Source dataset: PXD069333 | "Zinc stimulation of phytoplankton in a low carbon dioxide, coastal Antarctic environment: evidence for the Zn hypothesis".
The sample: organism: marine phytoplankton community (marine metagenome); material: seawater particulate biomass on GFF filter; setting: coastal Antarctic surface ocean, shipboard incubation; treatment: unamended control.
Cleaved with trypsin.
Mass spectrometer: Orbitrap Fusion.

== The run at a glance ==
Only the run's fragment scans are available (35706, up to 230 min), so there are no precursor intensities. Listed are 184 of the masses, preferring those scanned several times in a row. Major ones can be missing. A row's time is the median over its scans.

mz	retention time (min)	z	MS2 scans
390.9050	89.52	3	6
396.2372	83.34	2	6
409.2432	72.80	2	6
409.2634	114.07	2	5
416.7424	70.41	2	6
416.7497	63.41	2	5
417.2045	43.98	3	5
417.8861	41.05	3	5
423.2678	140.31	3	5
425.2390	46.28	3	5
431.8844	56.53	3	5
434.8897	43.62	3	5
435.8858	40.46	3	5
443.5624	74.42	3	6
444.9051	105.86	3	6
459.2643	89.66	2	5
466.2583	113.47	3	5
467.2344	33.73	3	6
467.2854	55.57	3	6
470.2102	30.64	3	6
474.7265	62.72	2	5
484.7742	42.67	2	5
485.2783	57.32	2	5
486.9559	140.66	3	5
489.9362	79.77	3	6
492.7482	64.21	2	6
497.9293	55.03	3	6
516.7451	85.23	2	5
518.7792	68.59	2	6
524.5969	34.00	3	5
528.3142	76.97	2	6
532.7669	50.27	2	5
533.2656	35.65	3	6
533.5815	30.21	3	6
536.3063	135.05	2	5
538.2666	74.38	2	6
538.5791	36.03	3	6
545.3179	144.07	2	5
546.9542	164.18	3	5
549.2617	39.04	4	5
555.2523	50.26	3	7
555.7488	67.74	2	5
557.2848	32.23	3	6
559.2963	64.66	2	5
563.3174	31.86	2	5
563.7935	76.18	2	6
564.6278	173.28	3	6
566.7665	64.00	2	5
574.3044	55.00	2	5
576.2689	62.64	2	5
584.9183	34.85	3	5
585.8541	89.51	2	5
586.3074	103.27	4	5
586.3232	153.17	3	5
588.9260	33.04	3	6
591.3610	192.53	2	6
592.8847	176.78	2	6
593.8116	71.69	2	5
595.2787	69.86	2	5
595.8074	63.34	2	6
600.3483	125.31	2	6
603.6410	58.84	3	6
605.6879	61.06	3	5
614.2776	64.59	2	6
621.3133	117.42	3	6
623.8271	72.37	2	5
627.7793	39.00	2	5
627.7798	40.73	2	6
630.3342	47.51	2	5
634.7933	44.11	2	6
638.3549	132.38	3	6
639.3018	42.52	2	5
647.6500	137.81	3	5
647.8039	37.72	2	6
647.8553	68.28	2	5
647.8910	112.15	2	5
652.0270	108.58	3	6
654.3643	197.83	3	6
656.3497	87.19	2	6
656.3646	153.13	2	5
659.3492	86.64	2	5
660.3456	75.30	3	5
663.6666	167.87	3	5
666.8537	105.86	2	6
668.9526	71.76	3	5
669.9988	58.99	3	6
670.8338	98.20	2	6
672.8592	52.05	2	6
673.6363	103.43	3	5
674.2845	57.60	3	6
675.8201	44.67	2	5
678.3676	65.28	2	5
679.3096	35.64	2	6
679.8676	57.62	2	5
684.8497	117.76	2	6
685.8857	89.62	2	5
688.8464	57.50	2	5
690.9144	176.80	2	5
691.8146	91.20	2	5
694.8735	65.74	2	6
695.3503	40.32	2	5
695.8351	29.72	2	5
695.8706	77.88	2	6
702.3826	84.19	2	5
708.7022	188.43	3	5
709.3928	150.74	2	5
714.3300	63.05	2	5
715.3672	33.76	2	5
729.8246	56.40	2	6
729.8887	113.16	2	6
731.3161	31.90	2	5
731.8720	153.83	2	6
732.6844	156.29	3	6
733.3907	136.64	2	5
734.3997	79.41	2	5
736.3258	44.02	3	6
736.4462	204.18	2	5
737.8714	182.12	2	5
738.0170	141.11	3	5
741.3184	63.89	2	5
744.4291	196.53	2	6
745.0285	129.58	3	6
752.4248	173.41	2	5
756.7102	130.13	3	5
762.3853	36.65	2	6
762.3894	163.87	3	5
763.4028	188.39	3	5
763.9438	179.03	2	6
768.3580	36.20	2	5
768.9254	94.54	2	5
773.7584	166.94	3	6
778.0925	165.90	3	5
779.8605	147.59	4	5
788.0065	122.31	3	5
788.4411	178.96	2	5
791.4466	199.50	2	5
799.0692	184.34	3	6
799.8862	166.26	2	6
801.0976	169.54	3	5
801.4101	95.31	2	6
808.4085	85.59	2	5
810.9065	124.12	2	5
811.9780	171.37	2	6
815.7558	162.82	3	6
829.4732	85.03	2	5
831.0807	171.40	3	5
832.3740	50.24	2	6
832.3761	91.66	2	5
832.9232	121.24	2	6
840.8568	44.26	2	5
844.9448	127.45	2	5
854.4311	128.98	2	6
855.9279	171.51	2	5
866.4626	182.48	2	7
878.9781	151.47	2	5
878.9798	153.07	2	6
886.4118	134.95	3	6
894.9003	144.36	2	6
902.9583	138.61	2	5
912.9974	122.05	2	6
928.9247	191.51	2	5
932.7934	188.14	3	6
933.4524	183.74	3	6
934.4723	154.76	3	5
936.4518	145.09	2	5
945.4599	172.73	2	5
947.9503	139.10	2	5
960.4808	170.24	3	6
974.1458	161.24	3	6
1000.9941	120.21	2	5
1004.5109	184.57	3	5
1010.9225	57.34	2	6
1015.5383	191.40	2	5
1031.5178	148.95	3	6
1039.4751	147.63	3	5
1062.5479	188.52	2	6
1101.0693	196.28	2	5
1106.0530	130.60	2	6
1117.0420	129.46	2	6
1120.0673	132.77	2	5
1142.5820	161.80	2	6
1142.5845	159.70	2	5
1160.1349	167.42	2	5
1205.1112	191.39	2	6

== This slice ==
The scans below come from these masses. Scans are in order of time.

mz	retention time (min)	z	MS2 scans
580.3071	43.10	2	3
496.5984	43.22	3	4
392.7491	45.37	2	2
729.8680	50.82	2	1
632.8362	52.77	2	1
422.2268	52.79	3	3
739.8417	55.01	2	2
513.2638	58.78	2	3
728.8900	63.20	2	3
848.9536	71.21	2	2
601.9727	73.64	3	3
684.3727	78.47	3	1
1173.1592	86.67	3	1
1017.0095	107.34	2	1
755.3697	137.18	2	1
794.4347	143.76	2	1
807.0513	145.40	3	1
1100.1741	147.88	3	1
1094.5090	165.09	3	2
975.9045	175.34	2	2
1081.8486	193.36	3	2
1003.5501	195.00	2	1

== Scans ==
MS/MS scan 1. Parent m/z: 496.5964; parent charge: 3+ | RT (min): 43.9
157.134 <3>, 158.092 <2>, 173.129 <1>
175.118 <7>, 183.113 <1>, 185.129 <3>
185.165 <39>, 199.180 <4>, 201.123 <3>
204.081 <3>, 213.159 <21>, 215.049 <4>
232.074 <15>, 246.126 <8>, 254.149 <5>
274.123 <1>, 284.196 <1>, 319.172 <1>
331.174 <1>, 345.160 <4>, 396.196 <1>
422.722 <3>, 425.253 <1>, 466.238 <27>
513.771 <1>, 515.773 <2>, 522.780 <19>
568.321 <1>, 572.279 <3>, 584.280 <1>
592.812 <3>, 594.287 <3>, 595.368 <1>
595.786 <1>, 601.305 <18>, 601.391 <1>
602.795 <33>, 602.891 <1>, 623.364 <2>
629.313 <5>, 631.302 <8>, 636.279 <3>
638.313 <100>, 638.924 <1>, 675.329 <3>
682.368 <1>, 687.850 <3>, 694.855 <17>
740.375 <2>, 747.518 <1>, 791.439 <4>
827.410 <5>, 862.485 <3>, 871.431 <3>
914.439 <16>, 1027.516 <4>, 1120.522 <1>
Putative IDs:
  ILEHC(+71.04)IKEFER (30%)
Matched peaks:
y1-NH3 158.092
y1 175.118
a2 199.180
b9++ 592.812
y9++ 631.302
y10++ 687.850

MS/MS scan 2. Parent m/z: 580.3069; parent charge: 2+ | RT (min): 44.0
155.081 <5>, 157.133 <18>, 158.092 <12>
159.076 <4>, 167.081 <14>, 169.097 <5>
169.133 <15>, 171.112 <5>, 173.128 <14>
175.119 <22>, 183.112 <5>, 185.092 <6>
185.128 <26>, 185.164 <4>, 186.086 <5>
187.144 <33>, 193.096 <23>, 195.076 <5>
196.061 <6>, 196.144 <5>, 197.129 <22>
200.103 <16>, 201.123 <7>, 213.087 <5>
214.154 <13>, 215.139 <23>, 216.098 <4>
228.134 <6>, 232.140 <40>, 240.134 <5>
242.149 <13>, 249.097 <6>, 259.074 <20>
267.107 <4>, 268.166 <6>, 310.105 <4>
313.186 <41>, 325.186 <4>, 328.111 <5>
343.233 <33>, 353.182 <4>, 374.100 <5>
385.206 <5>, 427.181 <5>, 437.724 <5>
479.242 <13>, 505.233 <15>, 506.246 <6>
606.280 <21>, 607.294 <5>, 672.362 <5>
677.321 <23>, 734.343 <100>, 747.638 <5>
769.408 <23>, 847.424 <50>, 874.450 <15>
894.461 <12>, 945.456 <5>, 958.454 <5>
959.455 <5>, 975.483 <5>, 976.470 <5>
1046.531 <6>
Putative IDs:
  LAQLGATSADGR (99%)
Matched peaks:
a2 157.133
y1-NH3 158.092
int. SA 159.076
int. LG 171.112
y1 175.119
b2 185.128
int. AQ 200.103
int. QL-CO 214.154
y2 232.140
int. QL 242.149
b3 313.186
y10-H2O++ 479.242
y5 505.233
y6 606.280
y7 677.321
y8 734.343
y9 847.424
y10-NH3 958.454
y10-NH3 13C 959.455
y10 975.483
y11 1046.531

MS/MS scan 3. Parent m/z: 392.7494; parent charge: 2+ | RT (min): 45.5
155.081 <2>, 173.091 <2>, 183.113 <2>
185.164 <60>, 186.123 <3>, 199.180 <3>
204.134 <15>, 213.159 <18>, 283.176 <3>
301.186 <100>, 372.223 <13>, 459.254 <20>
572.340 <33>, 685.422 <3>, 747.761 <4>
Putative IDs:
  VIISAPGK (99%)
Matched peaks:
int. PG 155.081
a2 185.164
y2-H2O 186.123
y2 204.134
b2 213.159
y3-H2O 283.176
y3 301.186
y4 372.223
y5 459.254
y6 572.340
y7 685.422

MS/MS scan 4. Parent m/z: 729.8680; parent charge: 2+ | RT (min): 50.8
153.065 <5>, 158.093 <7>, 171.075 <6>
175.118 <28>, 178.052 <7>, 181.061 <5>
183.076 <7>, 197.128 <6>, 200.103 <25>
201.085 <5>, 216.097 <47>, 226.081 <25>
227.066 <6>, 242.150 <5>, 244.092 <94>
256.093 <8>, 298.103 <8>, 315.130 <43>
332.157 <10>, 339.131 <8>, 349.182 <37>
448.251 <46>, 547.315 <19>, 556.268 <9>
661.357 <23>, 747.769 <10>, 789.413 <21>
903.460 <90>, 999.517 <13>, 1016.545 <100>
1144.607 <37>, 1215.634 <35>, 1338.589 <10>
Putative IDs:
  NEAQLNQNVVSSR (99%)
Matched peaks:
y1-NH3 158.093
y1 175.118
int. EA-H2O 183.076
int. AQ 200.103
int. EA 201.085
a2 216.097
b2-H2O 226.081
b2-NH3 227.066
int. QL 242.150
b2 244.092
b3-NH3 298.103
b3 315.130
y3-NH3 332.157
y3 349.182
y4 448.251
y5 547.315
b5 556.268
y6 661.357
y7 789.413
y8 903.460
y9-NH3 999.517
y9 1016.545
y10 1144.607
y11 1215.634

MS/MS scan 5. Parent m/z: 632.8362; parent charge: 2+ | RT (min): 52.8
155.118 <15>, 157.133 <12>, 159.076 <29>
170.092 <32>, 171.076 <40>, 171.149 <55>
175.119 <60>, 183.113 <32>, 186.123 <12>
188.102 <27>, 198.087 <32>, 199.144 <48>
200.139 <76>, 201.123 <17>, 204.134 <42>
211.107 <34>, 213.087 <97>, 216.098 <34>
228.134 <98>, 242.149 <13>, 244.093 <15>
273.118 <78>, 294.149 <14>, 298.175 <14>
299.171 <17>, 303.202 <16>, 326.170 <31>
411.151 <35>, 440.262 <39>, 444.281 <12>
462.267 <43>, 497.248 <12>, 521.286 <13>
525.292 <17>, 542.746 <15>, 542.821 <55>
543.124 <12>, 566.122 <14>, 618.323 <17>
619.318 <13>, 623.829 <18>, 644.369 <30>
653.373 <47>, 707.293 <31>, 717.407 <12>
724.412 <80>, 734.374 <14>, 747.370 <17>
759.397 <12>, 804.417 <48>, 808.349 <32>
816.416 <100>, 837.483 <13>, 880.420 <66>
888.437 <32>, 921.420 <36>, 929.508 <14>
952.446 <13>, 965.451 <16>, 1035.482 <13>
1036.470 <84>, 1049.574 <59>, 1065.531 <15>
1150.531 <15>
Putative IDs:
  QSPDIAGGVHVGK (99%)
Matched peaks:
y2-H2O 186.123
a2 188.102
b2-H2O 198.087
y2 204.134
b2 216.098
int. IAG 242.149
int. IAGG 299.171
y3 303.202
int. PDI 326.170
b4-NH3 411.151
y4 440.262
y11++ 525.292
precursor-H2O++ 623.829
y7 653.373
y8 724.412
y9 837.483
y11 1049.574

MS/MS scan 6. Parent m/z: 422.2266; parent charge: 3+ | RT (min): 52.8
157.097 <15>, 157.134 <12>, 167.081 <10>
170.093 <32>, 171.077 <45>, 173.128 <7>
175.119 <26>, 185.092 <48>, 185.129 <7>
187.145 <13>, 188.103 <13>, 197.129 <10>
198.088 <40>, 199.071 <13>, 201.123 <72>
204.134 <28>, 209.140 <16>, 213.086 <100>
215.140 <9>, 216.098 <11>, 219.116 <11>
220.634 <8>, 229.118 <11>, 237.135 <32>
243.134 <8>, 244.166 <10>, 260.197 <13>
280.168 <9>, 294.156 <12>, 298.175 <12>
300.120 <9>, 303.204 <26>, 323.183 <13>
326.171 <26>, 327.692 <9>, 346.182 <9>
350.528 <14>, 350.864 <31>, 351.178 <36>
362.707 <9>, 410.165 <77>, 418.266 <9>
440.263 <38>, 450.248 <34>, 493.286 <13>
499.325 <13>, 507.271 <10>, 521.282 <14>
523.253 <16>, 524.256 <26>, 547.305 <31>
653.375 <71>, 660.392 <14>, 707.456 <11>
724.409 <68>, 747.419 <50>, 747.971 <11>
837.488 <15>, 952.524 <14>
The same neutral mass as scan 5, at another charge and at about the same time. Shared peaks include that scan's b2, y2, y3, y4, y7, y8 and y9.
Putative IDs:
  QSPDIAGGVHVGK (99%)
Matched peaks:
a2 188.103
b2-H2O 198.088
b2-NH3 199.071
y2 204.134
b2 216.098
y4++ 220.634
int. GVH 294.156
int. SPD 300.120
y3 303.204
int. PDI 326.171
y11+++ 350.528
int. GGVH 351.178
y8++ 362.707
b4-H2O 410.165
y4 440.263
b5-H2O 523.253
y7 653.375
y8 724.409
y9 837.488
y10 952.524

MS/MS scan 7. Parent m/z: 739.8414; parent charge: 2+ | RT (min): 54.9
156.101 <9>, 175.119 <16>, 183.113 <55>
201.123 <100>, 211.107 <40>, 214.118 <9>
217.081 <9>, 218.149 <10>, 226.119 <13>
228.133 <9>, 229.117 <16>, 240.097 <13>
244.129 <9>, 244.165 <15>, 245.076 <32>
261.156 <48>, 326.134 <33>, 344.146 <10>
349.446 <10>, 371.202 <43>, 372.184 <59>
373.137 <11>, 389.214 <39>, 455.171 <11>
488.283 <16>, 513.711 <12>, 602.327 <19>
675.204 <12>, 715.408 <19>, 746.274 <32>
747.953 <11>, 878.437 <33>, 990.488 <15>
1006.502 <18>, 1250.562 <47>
Putative IDs:
  EVDEQM(+31.99)LNVQNK (70%)
  EVDEQM(+31.99)INVQNK (20%)
The I/L forms fit the peaks equally well.
Matched peaks, taking the likeliest candidate:
a2 201.123
b2-H2O 211.107
int. NV 214.118
int. DE-CO 217.081
int. LN 228.133
b2 229.117
y2-NH3 244.129
int. DE 245.076
y2 261.156
b3-H2O 326.134
b3 344.146
y3-H2O 371.202
y3-NH3 372.184
int. DEQ 373.137
y3 389.214
b4-H2O 455.171
y4 488.283
y5 602.327
y6 715.408
b6-H2O 746.274
y7 878.437
y8 1006.502
y10 1250.562

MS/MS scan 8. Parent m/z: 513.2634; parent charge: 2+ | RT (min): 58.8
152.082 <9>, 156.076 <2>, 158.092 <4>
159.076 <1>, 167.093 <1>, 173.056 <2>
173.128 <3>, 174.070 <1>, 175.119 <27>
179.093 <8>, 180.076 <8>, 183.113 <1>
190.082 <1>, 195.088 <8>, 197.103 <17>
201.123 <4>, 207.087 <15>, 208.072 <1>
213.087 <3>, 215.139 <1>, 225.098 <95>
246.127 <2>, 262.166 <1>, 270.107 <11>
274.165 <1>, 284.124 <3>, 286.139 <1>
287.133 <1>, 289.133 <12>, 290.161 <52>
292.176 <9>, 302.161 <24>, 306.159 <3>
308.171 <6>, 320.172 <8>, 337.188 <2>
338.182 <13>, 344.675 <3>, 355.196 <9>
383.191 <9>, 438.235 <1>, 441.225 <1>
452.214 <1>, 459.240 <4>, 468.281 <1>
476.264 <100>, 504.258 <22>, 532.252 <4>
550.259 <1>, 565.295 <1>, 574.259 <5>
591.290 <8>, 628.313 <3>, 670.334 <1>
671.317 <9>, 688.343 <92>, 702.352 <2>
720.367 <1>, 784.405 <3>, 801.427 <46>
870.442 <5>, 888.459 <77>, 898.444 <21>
Putative IDs:
  HSLPDGIMR (70%)
  HSLPDGLMR (30%)
The I/L forms fit the peaks equally well.
Matched peaks, taking the likeliest candidate:
y1-NH3 158.092
int. DG 173.056
int. SL-CO 173.128
y1 175.119
int. SL-H2O 183.113
a2 197.103
int. SL 201.123
b2-H2O 207.087
int. PD 213.087
b2 225.098
int. PDG 270.107
int. DGI 286.139
y2-NH3 289.133
y2 306.159
b3-H2O 320.172
b3 338.182
y6++ 344.675
int. LPDG 383.191
y4-NH3 459.240
y4 476.264
precursor-H2O++ 504.258
b5-H2O 532.252
b5 550.259
y5-NH3 574.259
y5 591.290
y6-H2O 670.334
y6-NH3 671.317
y6 688.343
b7-H2O 702.352
b7 720.367
y7-NH3 784.405
y7 801.427
y8-H2O 870.442
y8 888.459

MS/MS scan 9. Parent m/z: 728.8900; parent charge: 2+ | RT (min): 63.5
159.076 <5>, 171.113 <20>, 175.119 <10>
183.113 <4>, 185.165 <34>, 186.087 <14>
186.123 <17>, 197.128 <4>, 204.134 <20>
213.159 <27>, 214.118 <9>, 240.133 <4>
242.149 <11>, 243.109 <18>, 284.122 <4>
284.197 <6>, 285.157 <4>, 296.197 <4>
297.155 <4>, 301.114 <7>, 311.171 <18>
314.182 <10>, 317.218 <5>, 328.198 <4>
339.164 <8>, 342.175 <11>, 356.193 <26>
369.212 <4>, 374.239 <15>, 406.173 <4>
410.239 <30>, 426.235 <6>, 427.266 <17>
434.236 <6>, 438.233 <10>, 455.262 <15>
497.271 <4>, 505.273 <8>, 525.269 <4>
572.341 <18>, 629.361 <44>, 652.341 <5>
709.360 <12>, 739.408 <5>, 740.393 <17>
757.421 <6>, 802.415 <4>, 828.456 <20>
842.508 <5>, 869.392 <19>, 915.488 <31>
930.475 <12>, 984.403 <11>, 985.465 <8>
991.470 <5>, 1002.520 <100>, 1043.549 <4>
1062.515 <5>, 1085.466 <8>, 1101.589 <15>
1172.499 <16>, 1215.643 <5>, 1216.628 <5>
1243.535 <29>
Putative IDs:
  LGANVSSAQGPTGLGK (99%)
Matched peaks:
int. SA 159.076
b2 171.113
int. AN 186.087
y2-H2O 186.123
y2 204.134
int. NV 214.118
b3 242.149
int. GAN 243.109
int. ANV 285.157
y3 317.218
a4 328.198
b4-NH3 339.164
int. GANV 342.175
b4 356.193
int. PTGL 369.212
y4 374.239
int. PTGLG 426.235
a5 427.266
b5-NH3 438.233
b5 455.262
b6-NH3 525.269
y6 572.341
y7 629.361
y8-H2O 739.408
y8-NH3 740.393
y8 757.421
y9 828.456
y10 915.488
y11 1002.520
y12 1101.589

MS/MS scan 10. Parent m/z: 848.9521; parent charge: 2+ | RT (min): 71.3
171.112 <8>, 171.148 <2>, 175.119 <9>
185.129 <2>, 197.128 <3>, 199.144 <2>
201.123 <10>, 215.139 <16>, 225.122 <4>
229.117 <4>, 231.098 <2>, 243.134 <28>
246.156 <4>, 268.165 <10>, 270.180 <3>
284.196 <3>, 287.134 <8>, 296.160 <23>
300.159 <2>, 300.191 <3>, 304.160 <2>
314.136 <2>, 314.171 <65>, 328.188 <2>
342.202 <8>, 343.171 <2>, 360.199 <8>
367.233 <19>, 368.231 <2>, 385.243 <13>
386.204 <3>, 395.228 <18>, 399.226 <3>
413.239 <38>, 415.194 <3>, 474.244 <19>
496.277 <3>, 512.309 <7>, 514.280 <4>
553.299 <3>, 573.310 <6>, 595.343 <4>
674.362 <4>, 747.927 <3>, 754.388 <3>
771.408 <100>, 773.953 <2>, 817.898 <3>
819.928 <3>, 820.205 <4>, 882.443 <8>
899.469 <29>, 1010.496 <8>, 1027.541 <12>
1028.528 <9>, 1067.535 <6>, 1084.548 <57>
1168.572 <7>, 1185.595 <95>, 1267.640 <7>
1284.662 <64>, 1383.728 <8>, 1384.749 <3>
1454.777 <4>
Putative IDs:
  ELAVVTGQQPTVNNAR (75%)
Matched peaks:
int. AV 171.112
int. VV-CO 171.148
y1 175.119
int. LA 185.129
int. VV 199.144
int. VT 201.123
a2 215.139
b2-H2O 225.122
b2 243.134
y2 246.156
int. AVV 270.180
int. LAV 284.196
int. TGQ 287.134
b3-H2O 296.160
int. VVT 300.191
b3 314.171
y3-NH3 343.171
y3 360.199
a4 385.243
int. VTGQ 386.204
b4-H2O 395.228
b4 413.239
int. TGQQ 415.194
y4 474.244
b5 512.309
y5 573.310
b6-H2O 595.343
y6 674.362
y7-NH3 754.388
y7 771.408
y8-NH3 882.443
y8 899.469
y9-NH3 1010.496
y10 1084.548
y11-NH3 1168.572
y11 1185.595
y12-NH3 1267.640
y12 1284.662
y13 1383.728
y14 1454.777

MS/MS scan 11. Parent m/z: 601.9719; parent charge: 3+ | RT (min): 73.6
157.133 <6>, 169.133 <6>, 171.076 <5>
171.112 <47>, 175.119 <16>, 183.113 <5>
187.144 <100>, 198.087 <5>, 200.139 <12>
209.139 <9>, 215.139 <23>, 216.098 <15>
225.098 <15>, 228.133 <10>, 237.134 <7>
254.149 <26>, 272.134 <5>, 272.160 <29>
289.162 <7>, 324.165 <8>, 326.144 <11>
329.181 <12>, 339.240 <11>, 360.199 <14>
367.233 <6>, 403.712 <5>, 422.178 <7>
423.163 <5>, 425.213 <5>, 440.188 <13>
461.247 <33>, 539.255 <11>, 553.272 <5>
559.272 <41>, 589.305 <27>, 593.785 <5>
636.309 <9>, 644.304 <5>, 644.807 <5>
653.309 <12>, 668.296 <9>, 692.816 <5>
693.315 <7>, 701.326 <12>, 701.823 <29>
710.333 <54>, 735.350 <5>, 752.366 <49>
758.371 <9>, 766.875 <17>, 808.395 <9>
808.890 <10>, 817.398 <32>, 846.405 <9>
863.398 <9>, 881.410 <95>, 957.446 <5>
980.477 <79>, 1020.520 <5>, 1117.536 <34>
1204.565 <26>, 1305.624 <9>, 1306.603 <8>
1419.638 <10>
Putative IDs:
  GITINTAHVEYETAD(+14.02)R (15%)
  GITINTAHVE(+14.02)YETADR (10%)
  GITINTAHVEYE(+14.02)TADR (10%)
Same sequence; the site is what is uncertain.
Matched peaks, taking the likeliest candidate:
b2 171.112
y1 175.119
b3-H2O 254.149
b3 272.160
int. TIN 329.181
b4-H2O 367.233
y7-H2O++ 440.188
y10-H2O++ 593.785
y11-H2O++ 644.304
y11-H2O++ 13C 644.807
y11++ 653.309
y12-H2O++ 701.326
y12-NH3++ 701.823
y12++ 710.333
y13-NH3++ 758.371
y13++ 766.875
y14-H2O++ 808.395
y14-NH3++ 808.890
y14++ 817.398
y10 1204.565
y11 1305.624
y12 1419.638

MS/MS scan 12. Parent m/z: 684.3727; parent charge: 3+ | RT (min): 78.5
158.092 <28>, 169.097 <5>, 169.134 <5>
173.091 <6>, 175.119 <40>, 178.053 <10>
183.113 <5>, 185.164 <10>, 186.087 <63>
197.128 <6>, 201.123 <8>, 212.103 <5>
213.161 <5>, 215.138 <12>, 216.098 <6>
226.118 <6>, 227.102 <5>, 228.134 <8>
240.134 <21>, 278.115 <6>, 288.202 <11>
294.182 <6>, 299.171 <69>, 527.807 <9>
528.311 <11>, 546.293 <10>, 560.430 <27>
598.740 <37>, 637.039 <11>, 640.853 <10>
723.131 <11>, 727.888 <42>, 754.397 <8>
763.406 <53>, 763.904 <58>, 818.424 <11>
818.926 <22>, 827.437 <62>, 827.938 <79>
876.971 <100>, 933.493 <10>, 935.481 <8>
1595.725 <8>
Putative IDs:
  NAIVQASSPELGNRPQTIR (99%)
Matched peaks:
a2 158.092
y1 175.119
int. IV-CO 185.164
b2 186.087
int. TI-H2O 197.128
int. IV 213.161
int. TI 215.138
int. PQ 226.118
int. PE 227.102
int. VQ 228.134
y2 288.202
b3 299.171
y9++ 527.807
y9++ 13C 528.311
y11++ 640.853
y13++ 727.888
y14-H2O++ 754.397
y14++ 763.406
y14++ 13C 763.904
y15-H2O++ 818.424
y15-NH3++ 818.926
y15++ 827.437
y15++ 13C 827.938
y16++ 876.971

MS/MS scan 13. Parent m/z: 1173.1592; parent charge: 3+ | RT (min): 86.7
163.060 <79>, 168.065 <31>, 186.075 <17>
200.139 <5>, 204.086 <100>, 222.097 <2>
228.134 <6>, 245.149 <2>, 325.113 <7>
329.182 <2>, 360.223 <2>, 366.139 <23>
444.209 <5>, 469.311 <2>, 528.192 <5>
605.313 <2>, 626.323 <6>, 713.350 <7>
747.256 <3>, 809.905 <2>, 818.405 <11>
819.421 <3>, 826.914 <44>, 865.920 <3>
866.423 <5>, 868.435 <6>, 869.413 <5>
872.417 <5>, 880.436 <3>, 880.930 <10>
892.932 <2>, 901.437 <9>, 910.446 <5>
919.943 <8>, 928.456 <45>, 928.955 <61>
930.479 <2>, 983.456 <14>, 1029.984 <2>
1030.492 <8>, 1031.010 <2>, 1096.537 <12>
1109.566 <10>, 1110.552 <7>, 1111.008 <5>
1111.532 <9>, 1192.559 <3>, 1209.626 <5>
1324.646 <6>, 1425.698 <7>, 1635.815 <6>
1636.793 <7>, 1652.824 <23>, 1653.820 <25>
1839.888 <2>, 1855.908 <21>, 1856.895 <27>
Putative IDs:
  N(+1864.63)LTDIINNEHENVK (90%)
Matched peaks:
HexNAc-2H2O 168.065
HexNAc-H2O 186.075
a2 200.139
HexNAc 204.086
b2 228.134
b3 329.182
y3 360.223
HexHexNAc 366.139
b4 444.209
Hex2HexNAc 528.192
y10++ 605.313
y5 626.323
y12++ 713.350
Y0++ 826.914
y7 869.413
Y1++ 928.456
Y1++ 13C 928.955
y8 983.456
Y2++ 1029.984
y9 1096.537
Y3++ 1111.008
y10 1209.626
y11 1324.646
y12 1425.698
Y0 1652.824
Y0 13C 1653.820
Y1 1855.908

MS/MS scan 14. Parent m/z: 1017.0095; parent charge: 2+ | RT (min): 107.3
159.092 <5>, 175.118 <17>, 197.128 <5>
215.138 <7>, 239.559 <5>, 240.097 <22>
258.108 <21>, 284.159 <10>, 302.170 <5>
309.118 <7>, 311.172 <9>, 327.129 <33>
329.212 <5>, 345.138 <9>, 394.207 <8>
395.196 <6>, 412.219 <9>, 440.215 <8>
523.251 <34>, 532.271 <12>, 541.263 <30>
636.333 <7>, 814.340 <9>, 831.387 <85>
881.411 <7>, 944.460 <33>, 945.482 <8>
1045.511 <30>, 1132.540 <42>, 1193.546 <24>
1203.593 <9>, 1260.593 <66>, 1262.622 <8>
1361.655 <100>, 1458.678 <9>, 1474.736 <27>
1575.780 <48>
Putative IDs:
  EQSITITGASTLPSDEVER (99%)
Matched peaks:
y1 175.118
int. IT-H2O 197.128
int. IT 215.138
b2-H2O 240.097
b2 258.108
int. SIT-H2O 284.159
int. SIT 302.170
b3-H2O 327.129
b3 345.138
b4-H2O 440.215
y4 532.271
b5-H2O 541.263
y7 831.387
y8 944.460
y9 1045.511
y10 1132.540
y11 1203.593
y12 1260.593
y13 1361.655
y14 1474.736
y15 1575.780

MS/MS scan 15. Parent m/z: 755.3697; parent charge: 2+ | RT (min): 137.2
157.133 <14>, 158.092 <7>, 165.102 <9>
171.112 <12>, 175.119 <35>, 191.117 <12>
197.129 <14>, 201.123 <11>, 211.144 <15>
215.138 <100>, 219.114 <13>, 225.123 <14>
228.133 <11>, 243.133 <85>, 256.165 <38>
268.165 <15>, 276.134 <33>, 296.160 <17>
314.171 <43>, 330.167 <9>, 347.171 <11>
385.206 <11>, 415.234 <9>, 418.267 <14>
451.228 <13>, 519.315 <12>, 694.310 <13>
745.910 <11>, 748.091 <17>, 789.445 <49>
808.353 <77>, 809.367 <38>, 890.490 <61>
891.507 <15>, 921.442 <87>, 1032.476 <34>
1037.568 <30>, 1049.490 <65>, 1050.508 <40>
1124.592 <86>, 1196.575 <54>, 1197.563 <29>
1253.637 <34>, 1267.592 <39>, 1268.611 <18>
Putative IDs:
  ELAFQINNEFER (99%)
Matched peaks:
y1-NH3 158.092
y1 175.119
int. AF-CO 191.117
a2 215.138
int. AF 219.114
b2-H2O 225.123
int. IN 228.133
b2 243.133
int. FQ 276.134
b3-H2O 296.160
b3 314.171
int. AFQ 347.171
y3 451.228
y5 694.310
y6 808.353
y7 921.442
y8-NH3 1032.476
y8 1049.490
y9 1196.575
y10 1267.592

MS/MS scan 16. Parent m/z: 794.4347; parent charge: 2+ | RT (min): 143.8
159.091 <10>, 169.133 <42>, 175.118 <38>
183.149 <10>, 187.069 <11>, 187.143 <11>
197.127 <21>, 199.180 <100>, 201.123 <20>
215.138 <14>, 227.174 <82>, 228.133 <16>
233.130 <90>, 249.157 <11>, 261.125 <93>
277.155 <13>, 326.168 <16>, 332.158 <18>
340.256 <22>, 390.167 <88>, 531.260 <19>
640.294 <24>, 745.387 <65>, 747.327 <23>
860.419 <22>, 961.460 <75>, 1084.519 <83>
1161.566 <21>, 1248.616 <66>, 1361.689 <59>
Putative IDs: no peptide assigned

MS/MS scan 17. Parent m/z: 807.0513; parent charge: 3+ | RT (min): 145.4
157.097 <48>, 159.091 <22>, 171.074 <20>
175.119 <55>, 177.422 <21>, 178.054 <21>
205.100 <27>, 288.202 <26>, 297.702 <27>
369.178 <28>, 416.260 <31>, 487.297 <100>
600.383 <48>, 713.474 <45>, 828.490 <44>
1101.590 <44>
Putative IDs:
  TMPM(+15.99)HIADNAGYDSADLIAQLR (60%)
  TM(+15.99)PMHIADNAGYDSADLIAQLR (25%)
Same sequence; the site is what is uncertain.
Matched peaks, taking the likeliest candidate:
y1 175.119
a2 205.100
y2 288.202
y3 416.260
y4 487.297
y5 600.383
y6 713.474
y7 828.490
y10 1101.590

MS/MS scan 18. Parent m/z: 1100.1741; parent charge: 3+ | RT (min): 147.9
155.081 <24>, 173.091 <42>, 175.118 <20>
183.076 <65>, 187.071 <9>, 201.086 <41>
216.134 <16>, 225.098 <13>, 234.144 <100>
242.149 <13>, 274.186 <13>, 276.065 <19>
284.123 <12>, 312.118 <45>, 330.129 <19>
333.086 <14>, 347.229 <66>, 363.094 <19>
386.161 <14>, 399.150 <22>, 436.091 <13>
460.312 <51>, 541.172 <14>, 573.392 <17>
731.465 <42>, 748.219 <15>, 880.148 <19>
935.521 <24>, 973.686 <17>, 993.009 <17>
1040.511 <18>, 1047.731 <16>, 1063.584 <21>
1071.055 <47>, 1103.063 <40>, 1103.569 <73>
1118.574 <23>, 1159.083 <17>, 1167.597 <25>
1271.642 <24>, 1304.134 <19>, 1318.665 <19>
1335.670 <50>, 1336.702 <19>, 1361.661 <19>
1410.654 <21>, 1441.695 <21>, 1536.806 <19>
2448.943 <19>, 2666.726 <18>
Putative IDs:
  EAESC(+57.02)DC(+57.02)LQ(+0.98)GFQISHSLGGGTGAGM(+15.99)GTLLISK (50%)
  EAESC(+57.02)DC(+57.02)LQGFQ(+0.98)ISHSLGGGTGAGM(+15.99)GTLLISK (30%)
Same sequence; the site is what is uncertain.
Matched peaks, taking the likeliest candidate:
a2 173.091
b2-H2O 183.076
int. Q(+0.98)G 187.071
b2 201.086
y2-H2O 216.134
int. SH 225.098
y2 234.144
int. QI 242.149
int. C(+57.02)D 276.065
b3-H2O 312.118
b3 330.129
y3 347.229
int. SC(+57.02)D 363.094
b4-H2O 399.150
y4 460.312
y5 573.392
y7 731.465
y9 935.521
y11 1063.584
y23++ 1103.063
y23++ 13C 1103.569
y24-NH3++ 1159.083
y24++ 1167.597
y26++ 1304.134
y15-NH3 1318.665
y27++ 1361.661

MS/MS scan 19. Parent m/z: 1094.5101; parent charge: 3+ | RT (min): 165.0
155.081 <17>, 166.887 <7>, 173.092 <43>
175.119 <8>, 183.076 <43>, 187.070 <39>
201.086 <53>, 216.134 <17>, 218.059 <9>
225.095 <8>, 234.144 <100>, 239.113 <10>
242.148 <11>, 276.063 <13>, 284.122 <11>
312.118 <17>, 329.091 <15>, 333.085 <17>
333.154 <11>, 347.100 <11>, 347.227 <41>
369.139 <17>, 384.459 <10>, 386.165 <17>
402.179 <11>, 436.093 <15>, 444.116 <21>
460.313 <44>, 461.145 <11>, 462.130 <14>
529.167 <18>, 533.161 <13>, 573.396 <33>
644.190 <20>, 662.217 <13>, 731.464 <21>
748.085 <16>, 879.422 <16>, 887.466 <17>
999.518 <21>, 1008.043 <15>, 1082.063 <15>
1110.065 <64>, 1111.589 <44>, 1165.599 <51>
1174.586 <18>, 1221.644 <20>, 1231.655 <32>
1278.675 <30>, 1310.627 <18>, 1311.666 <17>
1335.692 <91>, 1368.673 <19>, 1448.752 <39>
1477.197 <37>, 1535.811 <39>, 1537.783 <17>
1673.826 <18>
Putative IDs:
  EAEGC(+57.02)DC(+57.02)LQGFQLTHSLGGGTGSGMGTLLISK (90%)
Matched peaks:
a2 173.092
b2-H2O 183.076
int. EG 187.070
b2 201.086
y2-H2O 216.134
int. GC(+57.02) 218.059
y2 234.144
int. TH 239.113
int. LQ 242.148
int. C(+57.02)D 276.063
b3-H2O 312.118
int. EGC(+57.02)-H2O 329.091
int. GC(+57.02)D 333.085
int. QGF 333.154
int. EGC(+57.02) 347.100
y3 347.227
b4-H2O 369.139
int. C(+57.02)LQ 402.179
int. C(+57.02)DC(+57.02) 436.093
y4 460.313
int. EGC(+57.02)D 462.130
b5-H2O 529.167
y5 573.396
b6-H2O 644.190
b6 662.217
y7 731.464
y19++ 887.466
y21-NH3++ 999.518
y21++ 1008.043
y23++ 1110.065
y24-NH3++ 1165.599
y13 1221.644
y14 1278.675
y15 1335.692
y16 1448.752
y17 1535.811

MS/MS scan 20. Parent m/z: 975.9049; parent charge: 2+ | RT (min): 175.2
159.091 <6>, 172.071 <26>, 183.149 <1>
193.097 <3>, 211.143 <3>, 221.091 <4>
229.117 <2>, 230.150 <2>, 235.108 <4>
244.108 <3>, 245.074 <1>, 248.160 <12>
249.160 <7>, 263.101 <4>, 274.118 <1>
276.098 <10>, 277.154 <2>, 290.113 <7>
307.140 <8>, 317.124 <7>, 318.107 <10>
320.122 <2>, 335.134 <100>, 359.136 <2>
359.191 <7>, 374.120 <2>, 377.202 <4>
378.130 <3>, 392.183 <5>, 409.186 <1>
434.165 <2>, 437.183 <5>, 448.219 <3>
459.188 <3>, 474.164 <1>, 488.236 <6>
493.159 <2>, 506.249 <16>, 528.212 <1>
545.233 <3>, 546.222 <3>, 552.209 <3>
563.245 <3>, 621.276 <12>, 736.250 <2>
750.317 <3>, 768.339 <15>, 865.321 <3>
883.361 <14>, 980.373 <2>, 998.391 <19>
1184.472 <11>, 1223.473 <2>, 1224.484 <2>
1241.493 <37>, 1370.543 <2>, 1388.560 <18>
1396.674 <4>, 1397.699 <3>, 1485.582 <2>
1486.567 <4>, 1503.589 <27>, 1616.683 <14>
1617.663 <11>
Putative IDs:
  NGYIDFGWDDFDEETK (99%)
Matched peaks:
immonium W 159.091
b2 172.071
int. GY-CO 193.097
int. GY 221.091
int. ID 229.117
y2-H2O 230.150
int. DF-CO 235.108
int. GW 244.108
int. DE 245.074
y2 248.160
int. YI-CO 249.160
int. DF 263.101
int. YI 277.154
a3 307.140
b3-H2O 317.124
b3-NH3 318.107
int. DFG 320.122
b3 335.134
int. GWD 359.136
y3-H2O 359.191
int. DEE 374.120
y3 377.202
int. DDF 378.130
int. YID 392.183
b4 448.219
int. GWDD 474.164
y4-H2O 488.236
int. DDFD 493.159
y4 506.249
b5-H2O 545.233
b5-NH3 546.222
b5 563.245
y5 621.276
y6 768.339
y7 883.361
y8 998.391
y9 1184.472
y10-H2O 1223.473
y10-H2O 13C 1224.484
y10 1241.493
y11-H2O 1370.543
y11 1388.560
y12-H2O 1485.582
y12-NH3 1486.567
y12 1503.589
y13 1616.683

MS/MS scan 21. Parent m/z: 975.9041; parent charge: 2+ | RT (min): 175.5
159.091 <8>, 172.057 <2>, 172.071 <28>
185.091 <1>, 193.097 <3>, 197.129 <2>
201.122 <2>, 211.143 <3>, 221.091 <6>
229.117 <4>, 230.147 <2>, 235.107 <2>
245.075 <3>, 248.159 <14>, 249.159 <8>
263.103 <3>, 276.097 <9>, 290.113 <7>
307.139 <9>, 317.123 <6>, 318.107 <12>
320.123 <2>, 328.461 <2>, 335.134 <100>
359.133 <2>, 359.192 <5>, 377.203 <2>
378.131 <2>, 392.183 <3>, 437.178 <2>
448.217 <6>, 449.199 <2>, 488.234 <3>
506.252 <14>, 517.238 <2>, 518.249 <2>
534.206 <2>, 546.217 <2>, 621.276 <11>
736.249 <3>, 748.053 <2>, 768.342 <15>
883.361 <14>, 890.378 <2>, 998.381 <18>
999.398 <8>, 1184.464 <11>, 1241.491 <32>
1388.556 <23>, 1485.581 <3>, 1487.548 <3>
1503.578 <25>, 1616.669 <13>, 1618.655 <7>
The same precursor as scan 20 and at about the same time. Shared peaks include scan 20's y6, y7, y8, y9, y10, y11, y12 and y13.
Putative IDs:
  NGYIDFGWDDFDEETK (99%)
Matched peaks:
immonium W 159.091
b2 172.071
int. GY-CO 193.097
int. ID-CO 201.122
int. GY 221.091
int. ID 229.117
y2-H2O 230.147
int. DF-CO 235.107
int. DE 245.075
y2 248.159
int. DF 263.103
a3 307.139
b3-H2O 317.123
b3-NH3 318.107
int. DFG 320.123
b3 335.134
int. GWD 359.133
y3-H2O 359.192
y3 377.203
int. DDF 378.131
int. YID 392.183
b4 448.217
int. GYID 449.199
y4-H2O 488.234
y4 506.252
b5-NH3 546.217
y5 621.276
y6 768.342
y7 883.361
y14++ 890.378
y8 998.381
y9 1184.464
y10 1241.491
y11 1388.556
y12-H2O 1485.581
y12 1503.578
y13 1616.669

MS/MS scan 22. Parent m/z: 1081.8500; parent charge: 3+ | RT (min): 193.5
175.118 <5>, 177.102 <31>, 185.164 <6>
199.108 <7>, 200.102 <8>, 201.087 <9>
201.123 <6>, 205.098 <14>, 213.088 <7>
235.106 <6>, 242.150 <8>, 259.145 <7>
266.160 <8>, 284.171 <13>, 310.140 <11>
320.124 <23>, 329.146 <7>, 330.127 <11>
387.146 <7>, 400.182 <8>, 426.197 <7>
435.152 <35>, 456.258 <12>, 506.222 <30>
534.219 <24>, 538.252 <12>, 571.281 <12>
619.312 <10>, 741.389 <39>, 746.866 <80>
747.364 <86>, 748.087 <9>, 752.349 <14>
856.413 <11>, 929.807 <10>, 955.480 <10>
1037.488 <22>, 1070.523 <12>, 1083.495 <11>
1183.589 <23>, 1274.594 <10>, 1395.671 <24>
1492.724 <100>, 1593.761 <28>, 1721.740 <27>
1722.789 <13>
Putative IDs:
  GFDDVLAEAQALGYAETPPDLDVDGIDTAHK (99%)
Matched peaks:
a2 177.102
int. TP 199.108
int. AQ 200.102
int. AE 201.087
b2 205.098
int. PD 213.088
int. YA 235.106
int. ALG 242.150
y2-H2O 266.160
y2 284.171
int. PPD 310.140
b3 320.124
int. EAQ 329.146
int. DDV 330.127
int. AEAQ 400.182
b4 435.152
y4 456.258
a5 506.222
b5 534.219
int. PPDLD 538.252
y5 571.281
y7 741.389
y14++ 746.866
y14++ 13C 747.364
y8 856.413
y9 955.480
y10 1070.523
y11 1183.589
y13 1395.671
y14 1492.724
y15 1593.761
y16 1722.789

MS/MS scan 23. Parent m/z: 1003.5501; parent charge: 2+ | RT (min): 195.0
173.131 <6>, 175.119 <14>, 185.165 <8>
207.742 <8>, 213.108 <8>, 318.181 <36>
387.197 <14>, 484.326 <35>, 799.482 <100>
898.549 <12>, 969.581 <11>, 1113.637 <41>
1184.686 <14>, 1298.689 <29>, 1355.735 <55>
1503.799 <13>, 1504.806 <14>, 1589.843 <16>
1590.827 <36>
Putative IDs:
  GIFVSFGNASGAVPAFPVLR (50%)
  GLFVSFGNASGAVPAFPVLR (50%)
The I/L forms fit the peaks equally well.
Matched peaks, taking the likeliest candidate:
y1 175.119
b3 318.181
y4 484.326
y7 799.482
y8 898.549
y9 969.581
y11 1113.637
y12 1184.686
y14 1355.735
y16 1589.843

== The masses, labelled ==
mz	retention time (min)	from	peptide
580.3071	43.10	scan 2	LAQLGATSADGR
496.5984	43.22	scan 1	ILEHC(+71.04)IKEFER (only a guess)
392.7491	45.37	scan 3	VIISAPGK
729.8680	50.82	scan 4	NEAQLNQNVVSSR
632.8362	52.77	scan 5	QSPDIAGGVHVGK
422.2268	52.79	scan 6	QSPDIAGGVHVGK
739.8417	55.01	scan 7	EVDEQM(+31.99)LNVQNK (I or L uncertain)
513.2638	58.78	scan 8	HSLPDGIMR (I or L uncertain)
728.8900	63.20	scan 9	LGANVSSAQGPTGLGK
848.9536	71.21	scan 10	ELAVVTGQQPTVNNAR (uncertain)
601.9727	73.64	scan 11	GITINTAHVEYETAD(+14.02)R (only a guess)
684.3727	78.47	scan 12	NAIVQASSPELGNRPQTIR
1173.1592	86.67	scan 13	N(+1864.63)LTDIINNEHENVK
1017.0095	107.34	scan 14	EQSITITGASTLPSDEVER
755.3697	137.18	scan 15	ELAFQINNEFER
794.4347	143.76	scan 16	unknown
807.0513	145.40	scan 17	TMPM(+15.99)HIADNAGYDSADLIAQLR (site uncertain)
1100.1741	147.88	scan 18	EAESC(+57.02)DC(+57.02)LQ(+0.98)GFQISHSLGGGTGAGM(+15.99)GTLLISK (uncertain)
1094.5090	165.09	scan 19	EAEGC(+57.02)DC(+57.02)LQGFQLTHSLGGGTGSGMGTLLISK
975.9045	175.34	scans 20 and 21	NGYIDFGWDDFDEETK
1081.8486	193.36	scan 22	GFDDVLAEAQALGYAETPPDLDVDGIDTAHK
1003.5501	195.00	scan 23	GIFVSFGNASGAVPAFPVLR (I or L uncertain)